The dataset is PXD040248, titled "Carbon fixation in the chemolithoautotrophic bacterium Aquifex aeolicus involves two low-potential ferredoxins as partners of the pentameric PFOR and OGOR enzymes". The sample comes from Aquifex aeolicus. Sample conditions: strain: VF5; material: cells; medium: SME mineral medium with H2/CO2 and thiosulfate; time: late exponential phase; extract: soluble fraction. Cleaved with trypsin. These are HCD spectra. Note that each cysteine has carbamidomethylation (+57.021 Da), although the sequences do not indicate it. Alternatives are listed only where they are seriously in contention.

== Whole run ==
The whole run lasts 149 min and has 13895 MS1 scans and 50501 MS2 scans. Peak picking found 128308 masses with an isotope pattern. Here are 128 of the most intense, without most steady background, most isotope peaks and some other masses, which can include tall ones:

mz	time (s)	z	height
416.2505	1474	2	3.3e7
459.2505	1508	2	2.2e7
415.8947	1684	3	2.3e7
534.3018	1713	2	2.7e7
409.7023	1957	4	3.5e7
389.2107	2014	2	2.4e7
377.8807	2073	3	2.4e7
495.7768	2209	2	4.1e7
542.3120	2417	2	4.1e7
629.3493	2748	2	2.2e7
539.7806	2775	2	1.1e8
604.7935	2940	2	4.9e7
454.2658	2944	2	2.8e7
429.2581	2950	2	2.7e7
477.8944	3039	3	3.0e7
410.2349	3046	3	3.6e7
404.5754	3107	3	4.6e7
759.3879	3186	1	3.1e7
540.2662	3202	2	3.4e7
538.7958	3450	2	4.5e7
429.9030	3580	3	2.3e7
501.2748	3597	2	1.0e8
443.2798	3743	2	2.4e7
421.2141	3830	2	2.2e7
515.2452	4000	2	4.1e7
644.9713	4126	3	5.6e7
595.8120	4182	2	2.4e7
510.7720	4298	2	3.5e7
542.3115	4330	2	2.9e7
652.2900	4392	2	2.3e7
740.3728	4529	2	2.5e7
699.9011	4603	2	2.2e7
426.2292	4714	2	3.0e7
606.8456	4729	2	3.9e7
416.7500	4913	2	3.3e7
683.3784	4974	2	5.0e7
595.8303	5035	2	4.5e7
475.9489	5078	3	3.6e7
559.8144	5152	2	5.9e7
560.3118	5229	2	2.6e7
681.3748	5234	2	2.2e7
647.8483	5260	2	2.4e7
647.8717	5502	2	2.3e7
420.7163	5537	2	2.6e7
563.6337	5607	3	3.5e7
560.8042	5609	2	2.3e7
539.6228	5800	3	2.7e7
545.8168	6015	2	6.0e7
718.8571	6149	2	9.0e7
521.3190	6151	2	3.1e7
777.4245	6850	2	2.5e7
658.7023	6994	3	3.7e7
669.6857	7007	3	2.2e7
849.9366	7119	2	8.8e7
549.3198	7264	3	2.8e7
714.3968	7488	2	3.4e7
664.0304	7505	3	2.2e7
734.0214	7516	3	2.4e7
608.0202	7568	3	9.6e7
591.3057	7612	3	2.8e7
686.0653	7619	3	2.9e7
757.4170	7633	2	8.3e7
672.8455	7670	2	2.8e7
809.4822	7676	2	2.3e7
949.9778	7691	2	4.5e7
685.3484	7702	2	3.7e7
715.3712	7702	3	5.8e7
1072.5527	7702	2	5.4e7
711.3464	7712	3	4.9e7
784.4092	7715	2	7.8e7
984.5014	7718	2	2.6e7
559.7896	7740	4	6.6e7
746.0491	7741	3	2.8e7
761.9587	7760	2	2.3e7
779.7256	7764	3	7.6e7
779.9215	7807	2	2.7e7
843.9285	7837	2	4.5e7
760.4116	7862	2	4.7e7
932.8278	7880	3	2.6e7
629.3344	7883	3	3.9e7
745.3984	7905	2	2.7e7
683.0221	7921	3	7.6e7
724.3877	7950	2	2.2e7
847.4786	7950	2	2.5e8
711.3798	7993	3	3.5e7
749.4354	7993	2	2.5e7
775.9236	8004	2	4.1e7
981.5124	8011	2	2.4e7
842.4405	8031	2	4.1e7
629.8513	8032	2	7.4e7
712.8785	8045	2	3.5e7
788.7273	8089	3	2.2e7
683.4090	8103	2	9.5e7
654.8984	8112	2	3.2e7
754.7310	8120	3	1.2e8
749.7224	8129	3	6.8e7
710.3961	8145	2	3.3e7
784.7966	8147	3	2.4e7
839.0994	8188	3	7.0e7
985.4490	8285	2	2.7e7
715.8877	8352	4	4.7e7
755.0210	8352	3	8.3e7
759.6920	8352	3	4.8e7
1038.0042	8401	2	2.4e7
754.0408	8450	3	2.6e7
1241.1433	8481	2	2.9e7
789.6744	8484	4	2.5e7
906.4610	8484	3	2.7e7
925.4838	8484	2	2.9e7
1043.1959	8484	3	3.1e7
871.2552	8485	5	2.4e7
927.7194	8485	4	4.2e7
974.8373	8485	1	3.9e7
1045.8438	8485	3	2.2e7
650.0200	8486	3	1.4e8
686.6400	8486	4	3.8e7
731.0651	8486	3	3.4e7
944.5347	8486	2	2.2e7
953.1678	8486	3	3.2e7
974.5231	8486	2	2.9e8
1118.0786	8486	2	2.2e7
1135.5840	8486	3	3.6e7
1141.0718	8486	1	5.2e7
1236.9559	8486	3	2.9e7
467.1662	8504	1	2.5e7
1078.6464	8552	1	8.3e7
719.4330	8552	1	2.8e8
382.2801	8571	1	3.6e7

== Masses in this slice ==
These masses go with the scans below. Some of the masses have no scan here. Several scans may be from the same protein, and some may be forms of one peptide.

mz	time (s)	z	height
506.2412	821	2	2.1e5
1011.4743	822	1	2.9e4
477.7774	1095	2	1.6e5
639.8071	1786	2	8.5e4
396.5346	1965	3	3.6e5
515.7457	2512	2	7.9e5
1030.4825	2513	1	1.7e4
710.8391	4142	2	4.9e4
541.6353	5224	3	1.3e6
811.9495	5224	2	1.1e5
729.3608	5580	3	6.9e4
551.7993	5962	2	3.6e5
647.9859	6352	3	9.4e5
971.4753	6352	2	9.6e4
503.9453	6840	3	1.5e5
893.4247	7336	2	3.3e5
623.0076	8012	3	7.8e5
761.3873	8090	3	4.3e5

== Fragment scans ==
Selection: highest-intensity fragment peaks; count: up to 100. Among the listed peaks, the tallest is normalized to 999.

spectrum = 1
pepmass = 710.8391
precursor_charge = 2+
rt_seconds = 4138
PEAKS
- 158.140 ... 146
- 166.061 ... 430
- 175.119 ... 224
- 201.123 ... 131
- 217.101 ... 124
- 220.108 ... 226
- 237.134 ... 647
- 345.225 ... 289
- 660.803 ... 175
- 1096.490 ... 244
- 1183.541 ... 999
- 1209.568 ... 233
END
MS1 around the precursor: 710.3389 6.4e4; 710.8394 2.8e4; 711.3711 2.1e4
First choice: VHSECLTGDVFR as its M+1 isotope
P(correct): 90%
Source protein: Riboflavin biosynthesis protein RibBA (ribBA, O66679)
Ions assigned: 175.119 is y1; 1183.541 is y10; 660.803 is y11++; 237.134 is b2

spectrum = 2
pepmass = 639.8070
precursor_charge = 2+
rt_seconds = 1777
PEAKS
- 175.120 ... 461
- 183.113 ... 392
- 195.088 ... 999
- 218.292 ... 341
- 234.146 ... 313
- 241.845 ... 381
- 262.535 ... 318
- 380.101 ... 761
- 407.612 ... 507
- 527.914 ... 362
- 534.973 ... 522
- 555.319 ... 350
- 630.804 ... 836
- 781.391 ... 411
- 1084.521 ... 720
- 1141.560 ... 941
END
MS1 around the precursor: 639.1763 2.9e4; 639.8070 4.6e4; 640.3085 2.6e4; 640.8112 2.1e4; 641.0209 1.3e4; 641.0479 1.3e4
First choice: HGTTTGISAYDR
P(correct): 90%
Source protein: Riboflavin biosynthesis protein RibBA (ribBA, O66679)
Ions assigned: 175.120 is y1; 781.391 is y7; 1084.521 is y10; 1141.560 is y11; 195.088 is b2; 630.804 is parent-H2O++

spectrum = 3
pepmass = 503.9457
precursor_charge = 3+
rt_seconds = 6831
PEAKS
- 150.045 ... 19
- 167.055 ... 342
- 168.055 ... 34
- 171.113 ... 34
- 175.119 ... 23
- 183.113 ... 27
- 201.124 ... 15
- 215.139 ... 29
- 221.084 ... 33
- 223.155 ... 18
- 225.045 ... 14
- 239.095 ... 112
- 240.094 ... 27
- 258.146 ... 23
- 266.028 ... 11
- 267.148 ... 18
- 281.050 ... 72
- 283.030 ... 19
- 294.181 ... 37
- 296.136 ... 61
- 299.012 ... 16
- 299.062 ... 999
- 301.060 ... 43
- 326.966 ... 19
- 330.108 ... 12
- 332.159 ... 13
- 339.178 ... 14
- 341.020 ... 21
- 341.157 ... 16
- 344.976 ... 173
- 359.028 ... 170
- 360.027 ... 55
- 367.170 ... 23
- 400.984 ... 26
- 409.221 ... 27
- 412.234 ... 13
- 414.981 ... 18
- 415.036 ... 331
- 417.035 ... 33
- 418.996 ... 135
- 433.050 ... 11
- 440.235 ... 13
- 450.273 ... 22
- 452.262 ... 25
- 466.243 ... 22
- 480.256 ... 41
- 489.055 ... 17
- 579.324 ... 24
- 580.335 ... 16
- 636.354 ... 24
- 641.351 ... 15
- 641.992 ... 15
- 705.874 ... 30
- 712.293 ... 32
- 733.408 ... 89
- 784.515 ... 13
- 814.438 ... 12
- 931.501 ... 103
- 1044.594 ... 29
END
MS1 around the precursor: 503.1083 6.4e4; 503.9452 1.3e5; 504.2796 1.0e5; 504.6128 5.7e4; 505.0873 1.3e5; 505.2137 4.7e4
First choice: VASAHLPTPWGVFK
P(correct): 90%
Source protein: Riboflavin biosynthesis protein RibBA (ribBA, O66679)
Ions assigned: 294.181 is y2; 450.273 is y4; 636.354 is y5; 733.408 is y6; 931.501 is y8; 1044.594 is y9; 705.874 is y13++; 171.113 is b2; 258.146 is b3; 466.243 is b5; 579.324 is b6; 409.221 is y7-NH3++

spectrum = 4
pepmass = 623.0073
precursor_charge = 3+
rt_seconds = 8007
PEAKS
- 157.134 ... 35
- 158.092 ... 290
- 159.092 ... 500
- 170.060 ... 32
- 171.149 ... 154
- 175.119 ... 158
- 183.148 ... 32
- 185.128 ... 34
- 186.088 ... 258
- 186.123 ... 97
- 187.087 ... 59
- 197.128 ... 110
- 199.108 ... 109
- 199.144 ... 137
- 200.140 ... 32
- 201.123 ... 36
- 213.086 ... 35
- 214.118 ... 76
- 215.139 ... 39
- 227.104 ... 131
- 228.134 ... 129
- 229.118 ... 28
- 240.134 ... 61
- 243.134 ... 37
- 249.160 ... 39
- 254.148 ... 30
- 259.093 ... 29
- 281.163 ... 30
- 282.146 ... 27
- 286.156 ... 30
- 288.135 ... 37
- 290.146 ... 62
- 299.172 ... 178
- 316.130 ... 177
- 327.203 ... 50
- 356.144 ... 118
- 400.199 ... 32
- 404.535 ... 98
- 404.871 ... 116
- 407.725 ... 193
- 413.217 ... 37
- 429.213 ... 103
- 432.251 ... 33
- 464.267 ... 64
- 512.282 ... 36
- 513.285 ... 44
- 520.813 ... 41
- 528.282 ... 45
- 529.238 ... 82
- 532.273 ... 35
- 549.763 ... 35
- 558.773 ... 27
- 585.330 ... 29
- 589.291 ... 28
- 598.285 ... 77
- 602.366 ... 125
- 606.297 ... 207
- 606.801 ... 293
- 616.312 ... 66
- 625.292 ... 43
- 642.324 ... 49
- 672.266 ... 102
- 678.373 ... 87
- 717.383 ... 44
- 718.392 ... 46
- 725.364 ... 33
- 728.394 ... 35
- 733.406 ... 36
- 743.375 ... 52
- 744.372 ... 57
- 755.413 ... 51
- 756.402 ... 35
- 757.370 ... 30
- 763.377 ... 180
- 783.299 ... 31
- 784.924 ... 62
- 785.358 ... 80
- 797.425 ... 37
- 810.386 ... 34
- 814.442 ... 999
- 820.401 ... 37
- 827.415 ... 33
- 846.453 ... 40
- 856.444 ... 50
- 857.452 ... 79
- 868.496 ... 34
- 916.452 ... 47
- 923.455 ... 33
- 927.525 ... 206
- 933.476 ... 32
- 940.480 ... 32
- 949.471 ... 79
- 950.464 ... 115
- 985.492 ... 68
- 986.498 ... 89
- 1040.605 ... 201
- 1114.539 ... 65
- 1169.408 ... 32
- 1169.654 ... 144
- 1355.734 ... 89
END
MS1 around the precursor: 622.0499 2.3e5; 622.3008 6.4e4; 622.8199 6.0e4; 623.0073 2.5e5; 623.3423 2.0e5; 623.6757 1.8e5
First choice: NAINVWELLPDAVKER
P(correct): 99%
Source protein: Flavin-dependent thymidylate synthase (thyX, O66883)
Ions assigned: 175.119 is y1; 432.251 is y3; 602.366 is y5; 717.383 is y6; 814.442 is y7; 407.725 is y7++; 927.525 is y8; 464.267 is y8++; 1040.605 is y9; 520.813 is y9++; 1169.654 is y10; 585.330 is y10++; 1355.734 is y11; 678.373 is y11++; 784.924 is y13++; 186.088 is b2; 299.172 is b3; 413.217 is b4; 512.282 is b5; 827.415 is b7; 940.480 is b8; 797.425 is y7-NH3; 281.163 is b3-H2O; 282.146 is b3-NH3; 810.386 is b7-NH3; 923.455 is b8-NH3; 158.092 is a2; 157.134 is int. AI-CO; 185.128 is int. AI; 186.123 is int. NV-CO; 200.140 is int. IN-CO; 213.086 is int. PD; 214.118 is int. NV; 215.139 is int. EL-CO; 228.134 is int. IN; 243.134 is int. EL; 286.156 is int. VW; 288.135 is int. WE-CO; 316.130 is int. WE; 327.203 is int. INV; 400.199 is int. NVW; 429.213 is int. WEL; 513.285 is int. INVW; 528.282 is int. VWEL; 529.238 is int. NVWE; 159.092 is imm. W

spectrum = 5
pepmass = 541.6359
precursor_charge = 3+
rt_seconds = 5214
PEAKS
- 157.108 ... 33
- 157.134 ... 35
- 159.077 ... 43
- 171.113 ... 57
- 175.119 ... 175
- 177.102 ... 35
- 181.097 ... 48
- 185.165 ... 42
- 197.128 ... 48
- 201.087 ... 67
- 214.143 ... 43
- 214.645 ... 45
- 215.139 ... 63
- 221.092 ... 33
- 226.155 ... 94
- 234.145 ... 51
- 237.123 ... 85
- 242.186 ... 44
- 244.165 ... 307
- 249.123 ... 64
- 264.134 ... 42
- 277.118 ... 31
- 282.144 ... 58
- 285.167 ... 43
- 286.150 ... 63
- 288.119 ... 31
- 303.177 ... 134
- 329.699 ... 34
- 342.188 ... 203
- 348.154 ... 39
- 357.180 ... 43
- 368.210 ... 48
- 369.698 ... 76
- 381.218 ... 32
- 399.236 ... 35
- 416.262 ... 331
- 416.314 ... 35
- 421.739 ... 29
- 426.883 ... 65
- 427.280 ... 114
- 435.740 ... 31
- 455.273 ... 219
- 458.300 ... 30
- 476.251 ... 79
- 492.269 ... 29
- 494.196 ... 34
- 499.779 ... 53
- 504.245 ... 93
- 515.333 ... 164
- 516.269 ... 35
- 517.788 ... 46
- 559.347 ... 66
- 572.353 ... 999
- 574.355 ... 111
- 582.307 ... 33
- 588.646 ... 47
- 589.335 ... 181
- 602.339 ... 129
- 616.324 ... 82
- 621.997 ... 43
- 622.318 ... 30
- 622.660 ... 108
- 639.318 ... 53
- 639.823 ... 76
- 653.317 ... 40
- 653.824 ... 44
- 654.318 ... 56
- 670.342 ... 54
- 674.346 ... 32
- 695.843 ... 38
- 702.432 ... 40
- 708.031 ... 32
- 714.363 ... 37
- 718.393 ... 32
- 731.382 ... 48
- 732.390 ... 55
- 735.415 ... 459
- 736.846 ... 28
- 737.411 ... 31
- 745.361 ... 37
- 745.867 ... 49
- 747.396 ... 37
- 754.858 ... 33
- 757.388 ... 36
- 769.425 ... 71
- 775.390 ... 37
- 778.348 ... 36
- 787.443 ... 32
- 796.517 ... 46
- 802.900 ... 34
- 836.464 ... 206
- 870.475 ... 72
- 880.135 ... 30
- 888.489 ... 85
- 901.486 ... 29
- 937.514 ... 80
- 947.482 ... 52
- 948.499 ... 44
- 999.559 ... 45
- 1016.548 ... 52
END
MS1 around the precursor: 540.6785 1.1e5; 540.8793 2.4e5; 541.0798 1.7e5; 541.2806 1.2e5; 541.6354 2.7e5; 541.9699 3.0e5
First choice: IKEAFPTTYGVIQR
P(correct): 99%
Source protein: Flavin-dependent thymidylate synthase (thyX, O66883)
Ions assigned: 175.119 is y1; 303.177 is y2; 416.262 is y3; 515.333 is y4; 572.353 is y5; 735.415 is y6; 368.210 is y6++; 836.464 is y7; 937.514 is y8; 517.788 is y9++; 242.186 is b2; 589.335 is b5; 787.443 is b7; 888.489 is b8; 157.108 is y1-H2O; 285.167 is y2-H2O; 286.150 is y2-NH3; 399.236 is y3-NH3; 718.393 is y6-NH3; 1016.548 is y9-H2O; 582.307 is y10-H2O++; 769.425 is b7-H2O; 870.475 is b8-H2O; 435.740 is b8-H2O++; 201.087 is int. EA; 221.092 is int. YG; 348.154 is int. EAF; 476.251 is int. KEAF

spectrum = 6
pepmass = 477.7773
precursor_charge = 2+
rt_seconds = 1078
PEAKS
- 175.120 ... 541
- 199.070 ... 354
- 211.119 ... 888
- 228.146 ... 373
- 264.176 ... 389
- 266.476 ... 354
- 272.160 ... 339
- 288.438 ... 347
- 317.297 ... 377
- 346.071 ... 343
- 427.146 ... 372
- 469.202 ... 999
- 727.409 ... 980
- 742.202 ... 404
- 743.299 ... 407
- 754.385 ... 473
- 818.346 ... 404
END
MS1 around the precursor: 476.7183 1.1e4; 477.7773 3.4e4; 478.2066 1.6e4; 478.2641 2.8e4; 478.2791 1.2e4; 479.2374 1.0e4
First choice: ARPGGVLER
P(correct): 90%
Source protein: Riboflavin biosynthesis protein RibBA (ribBA, O66679)
Ions assigned: 175.120 is y1; 727.409 is y7; 228.146 is b2; 211.119 is b2-NH3

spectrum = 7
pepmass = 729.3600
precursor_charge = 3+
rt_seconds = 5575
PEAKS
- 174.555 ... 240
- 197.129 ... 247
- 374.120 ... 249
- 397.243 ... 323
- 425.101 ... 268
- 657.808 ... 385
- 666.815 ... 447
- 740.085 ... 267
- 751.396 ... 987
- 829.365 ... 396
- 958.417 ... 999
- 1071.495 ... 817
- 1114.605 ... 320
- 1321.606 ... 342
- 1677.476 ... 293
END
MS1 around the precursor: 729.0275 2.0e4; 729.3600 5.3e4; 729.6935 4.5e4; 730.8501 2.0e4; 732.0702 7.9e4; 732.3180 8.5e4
First choice: RGEIEDEELYSLPYTKDK as its M+1 isotope
P(correct): 90%
Source protein: Flavin-dependent thymidylate synthase (thyX, O66883)
Ions assigned: 751.396 is y6; 829.365 is b7; 958.417 is b8; 1071.495 is b9; 1321.606 is b11; 374.120 is int. EDE

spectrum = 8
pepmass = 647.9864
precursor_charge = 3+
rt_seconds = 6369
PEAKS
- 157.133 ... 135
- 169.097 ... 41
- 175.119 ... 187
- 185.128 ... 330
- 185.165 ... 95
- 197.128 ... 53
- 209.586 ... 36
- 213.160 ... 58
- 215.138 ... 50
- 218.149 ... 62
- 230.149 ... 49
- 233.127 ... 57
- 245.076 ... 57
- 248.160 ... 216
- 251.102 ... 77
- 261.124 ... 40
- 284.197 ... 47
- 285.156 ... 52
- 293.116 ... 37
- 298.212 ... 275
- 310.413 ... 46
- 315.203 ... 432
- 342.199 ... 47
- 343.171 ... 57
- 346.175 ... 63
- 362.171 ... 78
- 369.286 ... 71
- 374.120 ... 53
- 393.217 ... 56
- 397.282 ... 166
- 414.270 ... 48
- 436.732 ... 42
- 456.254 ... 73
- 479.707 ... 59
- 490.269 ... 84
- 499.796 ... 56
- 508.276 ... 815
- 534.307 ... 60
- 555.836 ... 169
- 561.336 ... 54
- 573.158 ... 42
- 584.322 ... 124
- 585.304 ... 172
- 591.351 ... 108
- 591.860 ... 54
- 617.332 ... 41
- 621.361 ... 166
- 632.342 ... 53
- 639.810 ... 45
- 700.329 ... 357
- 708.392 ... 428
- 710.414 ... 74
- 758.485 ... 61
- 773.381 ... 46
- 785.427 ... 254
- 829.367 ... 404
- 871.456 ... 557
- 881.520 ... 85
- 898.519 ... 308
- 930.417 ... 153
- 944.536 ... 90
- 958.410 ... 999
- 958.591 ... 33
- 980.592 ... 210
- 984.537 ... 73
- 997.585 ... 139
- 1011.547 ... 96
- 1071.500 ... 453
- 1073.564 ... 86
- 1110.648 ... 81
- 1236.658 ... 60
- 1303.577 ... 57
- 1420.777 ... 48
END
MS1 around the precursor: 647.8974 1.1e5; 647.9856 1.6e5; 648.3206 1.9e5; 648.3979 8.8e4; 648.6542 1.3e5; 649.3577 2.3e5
First choice: RGEIEDEELYSLPYTK
P(correct): 99%
Source protein: Flavin-dependent thymidylate synthase (thyX, O66883)
Ions assigned: 248.160 is y2; 508.276 is y4; 621.361 is y5; 708.392 is y6; 871.456 is y7; 984.537 is y8; 343.171 is b3; 456.254 is b4; 585.304 is b5; 700.329 is b6; 829.367 is b7; 958.410 is b8; 479.707 is b8++; 1071.500 is b9; 230.149 is y2-H2O; 393.217 is y3-H2O; 490.269 is y4-H2O; 1303.577 is b11-H2O; 930.417 is a8; 233.127 is int. PY-CO; 245.076 is int. ED; 251.102 is int. YS; 261.124 is int. PY; 362.171 is int. PYT; 374.120 is int. EDE

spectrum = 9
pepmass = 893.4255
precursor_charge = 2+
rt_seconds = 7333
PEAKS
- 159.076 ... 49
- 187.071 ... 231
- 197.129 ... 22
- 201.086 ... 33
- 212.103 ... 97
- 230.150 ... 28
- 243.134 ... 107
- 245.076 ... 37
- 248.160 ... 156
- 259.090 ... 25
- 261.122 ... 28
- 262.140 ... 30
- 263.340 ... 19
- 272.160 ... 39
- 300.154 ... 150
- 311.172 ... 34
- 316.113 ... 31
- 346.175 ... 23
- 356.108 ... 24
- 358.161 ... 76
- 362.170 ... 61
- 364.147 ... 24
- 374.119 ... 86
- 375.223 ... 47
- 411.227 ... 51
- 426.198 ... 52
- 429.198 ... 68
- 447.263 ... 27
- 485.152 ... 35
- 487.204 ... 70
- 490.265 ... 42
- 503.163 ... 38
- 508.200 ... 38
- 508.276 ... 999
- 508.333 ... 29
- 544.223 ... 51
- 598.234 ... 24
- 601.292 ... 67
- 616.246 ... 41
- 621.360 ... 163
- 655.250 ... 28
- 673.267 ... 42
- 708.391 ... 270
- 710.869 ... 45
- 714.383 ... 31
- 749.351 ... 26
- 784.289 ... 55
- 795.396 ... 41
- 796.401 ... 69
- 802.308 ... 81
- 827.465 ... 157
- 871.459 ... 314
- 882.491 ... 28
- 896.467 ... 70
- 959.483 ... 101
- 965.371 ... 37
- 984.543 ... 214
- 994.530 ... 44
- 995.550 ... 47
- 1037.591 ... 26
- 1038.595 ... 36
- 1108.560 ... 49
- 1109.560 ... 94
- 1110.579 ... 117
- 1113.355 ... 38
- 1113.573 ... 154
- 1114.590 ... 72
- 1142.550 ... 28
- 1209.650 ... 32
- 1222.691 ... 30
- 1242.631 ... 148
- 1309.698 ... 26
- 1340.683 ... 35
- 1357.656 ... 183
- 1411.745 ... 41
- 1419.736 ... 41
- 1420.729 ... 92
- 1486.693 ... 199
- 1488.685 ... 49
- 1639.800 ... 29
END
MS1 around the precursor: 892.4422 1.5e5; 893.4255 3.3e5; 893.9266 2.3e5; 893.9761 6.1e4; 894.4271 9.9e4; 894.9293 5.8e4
Against scan 8, this peptide measures about 156.10 Da lighter. The peaks in common include that scan's y2, y4, y5, y6, y7 and y8. Moved by the same mass: that scan's b3 to 187.071 (b2 here), b4 to 300.154 (b3 here), b5 to 429.198 (b4 here), b6 to 544.223 (b5 here), b7 to 673.267 (b6 here).
First choice: GEIEDEELYSLPYTK
P(correct): 99%
Source protein: Flavin-dependent thymidylate synthase (thyX, O66883)
Ions assigned: 248.160 is y2; 411.227 is y3; 508.276 is y4; 621.360 is y5; 708.391 is y6; 871.459 is y7; 984.543 is y8; 1113.573 is y9; 1242.631 is y10; 1357.656 is y11; 1486.693 is y12; 187.071 is b2; 300.154 is b3; 429.198 is b4; 544.223 is b5; 673.267 is b6; 802.308 is b7; 230.150 is y2-H2O; 490.265 is y4-H2O; 655.250 is b6-H2O; 159.076 is a2; 272.160 is a3; 243.134 is int. EI; 245.076 is int. ED; 259.090 is int. EE; 261.122 is int. PY; 356.108 is int. EDE-H2O; 358.161 is int. IED; 362.170 is int. PYT; 374.119 is int. EDE; 487.204 is int. EIED; 503.163 is int. EDEE

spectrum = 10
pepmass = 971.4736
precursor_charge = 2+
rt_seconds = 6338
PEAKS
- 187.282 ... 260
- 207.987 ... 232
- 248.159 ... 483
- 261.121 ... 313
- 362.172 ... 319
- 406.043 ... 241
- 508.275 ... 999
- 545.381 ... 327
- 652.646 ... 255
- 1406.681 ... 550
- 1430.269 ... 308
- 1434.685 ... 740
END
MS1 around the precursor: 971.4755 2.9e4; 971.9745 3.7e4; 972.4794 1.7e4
First choice: RGEIEDEELYSLPYTK
P(correct): 60%
Competing matches: none of these, 40%
Source protein: Flavin-dependent thymidylate synthase (thyX, O66883), if the peptide is right
Ions assigned: 248.159 is y2; 508.275 is y4; 1434.685 is b12; 1406.681 is a12; 261.121 is int. PY; 362.172 is int. PYT

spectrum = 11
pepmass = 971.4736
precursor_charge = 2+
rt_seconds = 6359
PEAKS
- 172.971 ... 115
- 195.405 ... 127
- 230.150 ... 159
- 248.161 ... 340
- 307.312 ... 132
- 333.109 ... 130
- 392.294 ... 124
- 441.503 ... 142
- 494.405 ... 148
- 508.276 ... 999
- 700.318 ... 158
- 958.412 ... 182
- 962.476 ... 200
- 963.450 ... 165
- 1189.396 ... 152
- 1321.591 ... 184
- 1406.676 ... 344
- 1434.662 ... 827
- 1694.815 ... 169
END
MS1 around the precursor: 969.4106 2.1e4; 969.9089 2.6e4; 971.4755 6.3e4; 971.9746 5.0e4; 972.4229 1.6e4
Same neutral mass as scan 8, at another charge and at about the same time. Recurring here: scan 8's b8, y2 and y4.
First choice: RGEIEDEELYSLPYTK
P(correct): 90%
Source protein: Flavin-dependent thymidylate synthase (thyX, O66883)
Ions assigned: 248.161 is y2; 508.276 is y4; 958.412 is b8; 1321.591 is b11; 1434.662 is b12; 230.150 is y2-H2O; 1406.676 is a12; 962.476 is parent-H2O++

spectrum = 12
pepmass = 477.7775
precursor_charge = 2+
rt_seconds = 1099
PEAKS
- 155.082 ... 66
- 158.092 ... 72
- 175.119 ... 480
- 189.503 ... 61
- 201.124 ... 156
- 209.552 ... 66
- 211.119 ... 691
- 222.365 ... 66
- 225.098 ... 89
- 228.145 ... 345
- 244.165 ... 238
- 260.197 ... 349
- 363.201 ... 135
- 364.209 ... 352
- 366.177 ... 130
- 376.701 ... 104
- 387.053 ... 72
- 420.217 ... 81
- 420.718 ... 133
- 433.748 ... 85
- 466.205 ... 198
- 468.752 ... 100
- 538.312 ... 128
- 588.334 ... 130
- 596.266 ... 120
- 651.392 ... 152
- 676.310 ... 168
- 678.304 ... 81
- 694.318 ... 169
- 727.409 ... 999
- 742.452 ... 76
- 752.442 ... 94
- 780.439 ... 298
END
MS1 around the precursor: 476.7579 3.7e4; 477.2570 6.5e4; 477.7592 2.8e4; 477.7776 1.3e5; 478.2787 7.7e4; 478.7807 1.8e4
Same precursor as scan 6 and at about the same time. Recurring here: that scan's b2, y1 and y7.
First choice: ARPGGVLER
P(correct): 98%
Source protein: Riboflavin biosynthesis protein RibBA (ribBA, O66679)
Ions assigned: 175.119 is y1; 727.409 is y7; 364.209 is y7++; 228.145 is b2; 538.312 is b6; 651.392 is b7; 780.439 is b8; 158.092 is y1-NH3; 433.748 is y8-NH3++; 211.119 is b2-NH3; 752.442 is a8; 155.082 is int. PG

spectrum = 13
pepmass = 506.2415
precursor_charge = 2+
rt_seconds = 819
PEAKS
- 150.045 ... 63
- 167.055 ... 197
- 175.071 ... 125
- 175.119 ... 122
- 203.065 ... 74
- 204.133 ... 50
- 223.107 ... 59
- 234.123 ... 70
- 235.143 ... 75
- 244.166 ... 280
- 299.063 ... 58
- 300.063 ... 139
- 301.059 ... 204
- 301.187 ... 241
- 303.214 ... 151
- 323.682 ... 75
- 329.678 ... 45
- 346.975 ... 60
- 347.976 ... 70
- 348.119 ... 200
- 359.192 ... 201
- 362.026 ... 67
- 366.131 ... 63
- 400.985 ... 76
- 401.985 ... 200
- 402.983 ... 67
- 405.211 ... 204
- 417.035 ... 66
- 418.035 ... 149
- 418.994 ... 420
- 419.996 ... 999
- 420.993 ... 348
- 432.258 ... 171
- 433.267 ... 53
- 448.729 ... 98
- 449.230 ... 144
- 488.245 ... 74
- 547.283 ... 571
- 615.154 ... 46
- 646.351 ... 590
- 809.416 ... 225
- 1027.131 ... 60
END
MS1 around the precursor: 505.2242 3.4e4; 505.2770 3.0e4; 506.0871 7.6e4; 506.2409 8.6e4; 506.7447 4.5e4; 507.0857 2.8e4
First choice: DSYVDEKR
P(correct): 99%
Source protein: Flavin-dependent thymidylate synthase (thyX, O66883)
Ions assigned: 175.119 is y1; 303.214 is y2; 432.258 is y3; 547.283 is y4; 646.351 is y5; 323.682 is y5++; 809.416 is y6; 405.211 is y6++; 448.729 is y7++; 203.065 is b2; 366.131 is b3; 348.119 is b3-H2O; 175.071 is a2

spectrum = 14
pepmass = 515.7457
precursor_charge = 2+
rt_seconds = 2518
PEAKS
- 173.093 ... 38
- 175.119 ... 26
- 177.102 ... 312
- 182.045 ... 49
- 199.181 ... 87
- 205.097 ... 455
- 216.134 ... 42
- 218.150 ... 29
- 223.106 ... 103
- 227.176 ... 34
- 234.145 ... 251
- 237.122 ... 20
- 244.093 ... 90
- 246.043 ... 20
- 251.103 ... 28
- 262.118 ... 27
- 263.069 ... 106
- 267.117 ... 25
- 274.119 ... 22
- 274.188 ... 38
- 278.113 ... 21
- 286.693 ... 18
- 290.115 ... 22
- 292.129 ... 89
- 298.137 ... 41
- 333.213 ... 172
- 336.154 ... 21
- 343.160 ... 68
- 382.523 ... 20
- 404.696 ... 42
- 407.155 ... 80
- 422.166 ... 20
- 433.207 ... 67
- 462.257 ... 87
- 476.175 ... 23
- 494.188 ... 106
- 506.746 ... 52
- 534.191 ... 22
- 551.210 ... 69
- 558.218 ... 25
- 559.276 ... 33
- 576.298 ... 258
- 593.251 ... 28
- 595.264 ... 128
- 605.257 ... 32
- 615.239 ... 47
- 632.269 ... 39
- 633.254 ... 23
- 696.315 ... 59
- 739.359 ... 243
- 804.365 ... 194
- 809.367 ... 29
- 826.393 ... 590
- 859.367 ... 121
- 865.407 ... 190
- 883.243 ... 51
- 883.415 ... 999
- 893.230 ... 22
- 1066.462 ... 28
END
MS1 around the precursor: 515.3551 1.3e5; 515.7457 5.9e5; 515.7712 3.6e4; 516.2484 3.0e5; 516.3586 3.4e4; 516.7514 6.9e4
First choice: FGSYNEVSK
P(correct): 99%
Source protein: Flavin-dependent thymidylate synthase (thyX, O66883)
Ions assigned: 234.145 is y2; 333.213 is y3; 462.257 is y4; 576.298 is y5; 739.359 is y6; 826.393 is y7; 883.415 is y8; 205.097 is b2; 292.129 is b3; 216.134 is y2-H2O; 559.276 is y5-NH3; 809.367 is y7-NH3; 404.696 is y7-H2O++; 865.407 is y8-H2O; 433.207 is y8-H2O++; 274.119 is b3-H2O; 177.102 is a2; 506.746 is parent-H2O++; 223.106 is int. SY-CO; 244.093 is int. NE; 251.103 is int. SY; 278.113 is int. YN; 343.160 is int. NEV; 407.155 is int. YNE; 422.166 is int. GSYN; 494.188 is int. SYNE

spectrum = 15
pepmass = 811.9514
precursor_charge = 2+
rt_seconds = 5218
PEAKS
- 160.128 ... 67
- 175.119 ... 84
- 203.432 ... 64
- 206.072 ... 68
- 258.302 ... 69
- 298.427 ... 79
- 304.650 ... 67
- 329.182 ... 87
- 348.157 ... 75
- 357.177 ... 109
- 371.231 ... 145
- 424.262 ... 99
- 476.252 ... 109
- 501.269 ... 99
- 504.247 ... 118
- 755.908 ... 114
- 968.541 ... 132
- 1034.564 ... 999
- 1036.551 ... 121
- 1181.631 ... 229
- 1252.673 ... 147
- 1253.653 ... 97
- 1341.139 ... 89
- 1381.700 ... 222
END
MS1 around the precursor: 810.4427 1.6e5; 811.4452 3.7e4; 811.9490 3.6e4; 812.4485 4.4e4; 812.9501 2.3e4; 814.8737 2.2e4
First choice: IKEAFPTTYGVIQR
P(correct): 90%
Source protein: Flavin-dependent thymidylate synthase (thyX, O66883)
Ions assigned: 175.119 is y1; 1034.564 is y9; 1181.631 is y10; 1252.673 is y11; 1381.700 is y12; 371.231 is b3; 424.262 is b4-H2O; 329.182 is int. KEA; 348.157 is int. EAF; 476.252 is int. KEAF

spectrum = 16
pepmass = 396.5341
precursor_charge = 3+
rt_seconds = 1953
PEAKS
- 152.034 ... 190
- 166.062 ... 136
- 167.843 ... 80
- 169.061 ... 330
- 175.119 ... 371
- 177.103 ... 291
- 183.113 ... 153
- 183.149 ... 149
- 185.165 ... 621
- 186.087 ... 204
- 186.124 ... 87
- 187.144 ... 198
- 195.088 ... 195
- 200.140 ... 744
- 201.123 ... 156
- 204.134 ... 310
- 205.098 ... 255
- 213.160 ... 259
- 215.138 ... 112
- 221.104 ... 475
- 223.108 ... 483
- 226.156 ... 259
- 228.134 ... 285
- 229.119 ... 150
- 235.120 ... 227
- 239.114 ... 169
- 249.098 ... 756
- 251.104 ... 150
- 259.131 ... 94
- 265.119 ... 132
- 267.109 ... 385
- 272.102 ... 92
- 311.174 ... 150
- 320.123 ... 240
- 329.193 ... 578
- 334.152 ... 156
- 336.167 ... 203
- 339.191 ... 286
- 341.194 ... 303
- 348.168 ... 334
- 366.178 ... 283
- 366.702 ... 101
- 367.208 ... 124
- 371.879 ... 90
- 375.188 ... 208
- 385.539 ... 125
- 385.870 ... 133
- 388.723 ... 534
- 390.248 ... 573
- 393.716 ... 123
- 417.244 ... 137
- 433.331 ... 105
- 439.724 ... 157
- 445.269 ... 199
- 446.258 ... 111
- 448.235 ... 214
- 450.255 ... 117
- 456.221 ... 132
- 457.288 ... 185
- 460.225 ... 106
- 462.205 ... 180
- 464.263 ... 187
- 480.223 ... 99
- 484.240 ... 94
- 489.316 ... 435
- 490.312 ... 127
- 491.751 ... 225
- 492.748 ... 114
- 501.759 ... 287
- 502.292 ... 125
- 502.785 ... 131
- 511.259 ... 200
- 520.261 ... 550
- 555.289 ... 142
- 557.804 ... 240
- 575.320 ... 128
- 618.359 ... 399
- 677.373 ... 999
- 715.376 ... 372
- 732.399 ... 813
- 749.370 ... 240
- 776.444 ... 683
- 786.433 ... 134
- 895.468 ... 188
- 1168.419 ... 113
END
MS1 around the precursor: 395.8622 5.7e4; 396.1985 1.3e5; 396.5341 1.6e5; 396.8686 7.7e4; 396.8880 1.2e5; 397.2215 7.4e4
First choice: FGSYNEVSKR as its M+1 isotope
P(correct): 99%
Source protein: Flavin-dependent thymidylate synthase (thyX, O66883)
Ions assigned: 175.119 is y1; 390.248 is y3; 489.316 is y4; 618.359 is y5; 732.399 is y6; 366.702 is y6++; 895.468 is y7; 448.235 is y7++; 491.751 is y8++; 520.261 is y9++; 205.098 is b2; 715.376 is y6-NH3; 439.724 is y7-NH3++; 511.259 is y9-H2O++; 177.103 is a2

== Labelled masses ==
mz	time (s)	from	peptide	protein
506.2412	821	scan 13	DSYVDEKR	thyX
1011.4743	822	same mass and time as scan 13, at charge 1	DSYVDEKR	thyX
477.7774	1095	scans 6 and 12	ARPGGVLER	ribBA
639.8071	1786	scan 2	HGTTTGISAYDR	ribBA
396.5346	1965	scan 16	FGSYNEVSKR as its M+1 isotope	thyX
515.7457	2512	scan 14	FGSYNEVSK	thyX
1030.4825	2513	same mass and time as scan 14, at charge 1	FGSYNEVSK	thyX
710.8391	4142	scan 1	VHSECLTGDVFR as its M+1 isotope	ribBA
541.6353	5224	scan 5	IKEAFPTTYGVIQR	thyX
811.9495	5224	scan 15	IKEAFPTTYGVIQR	thyX
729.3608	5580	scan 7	RGEIEDEELYSLPYTKDK as its M+1 isotope	thyX
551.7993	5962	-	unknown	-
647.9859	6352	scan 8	RGEIEDEELYSLPYTK	thyX
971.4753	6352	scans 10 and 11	RGEIEDEELYSLPYTK	thyX
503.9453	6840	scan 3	VASAHLPTPWGVFK	ribBA
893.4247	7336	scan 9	GEIEDEELYSLPYTK	thyX
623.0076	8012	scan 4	NAINVWELLPDAVKER	thyX
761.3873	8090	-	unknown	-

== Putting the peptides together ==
- Scans 1, 2, 3, 6 and 12: 4 peptides of Riboflavin biosynthesis protein RibBA (ribBA, O66679). These scans cover residues 101-112, 140-148, 217-230 and 261-272 of its 406 residues.
- Scans 4, 5, 7, 8, 9, 11, 13, 14, 15 and 16: 8 peptides of Flavin-dependent thymidylate synthase (thyX, O66883). These scans cover residues 24-31, 89-136 and 184-193 of its 317 residues. Scan 10 may belong here too.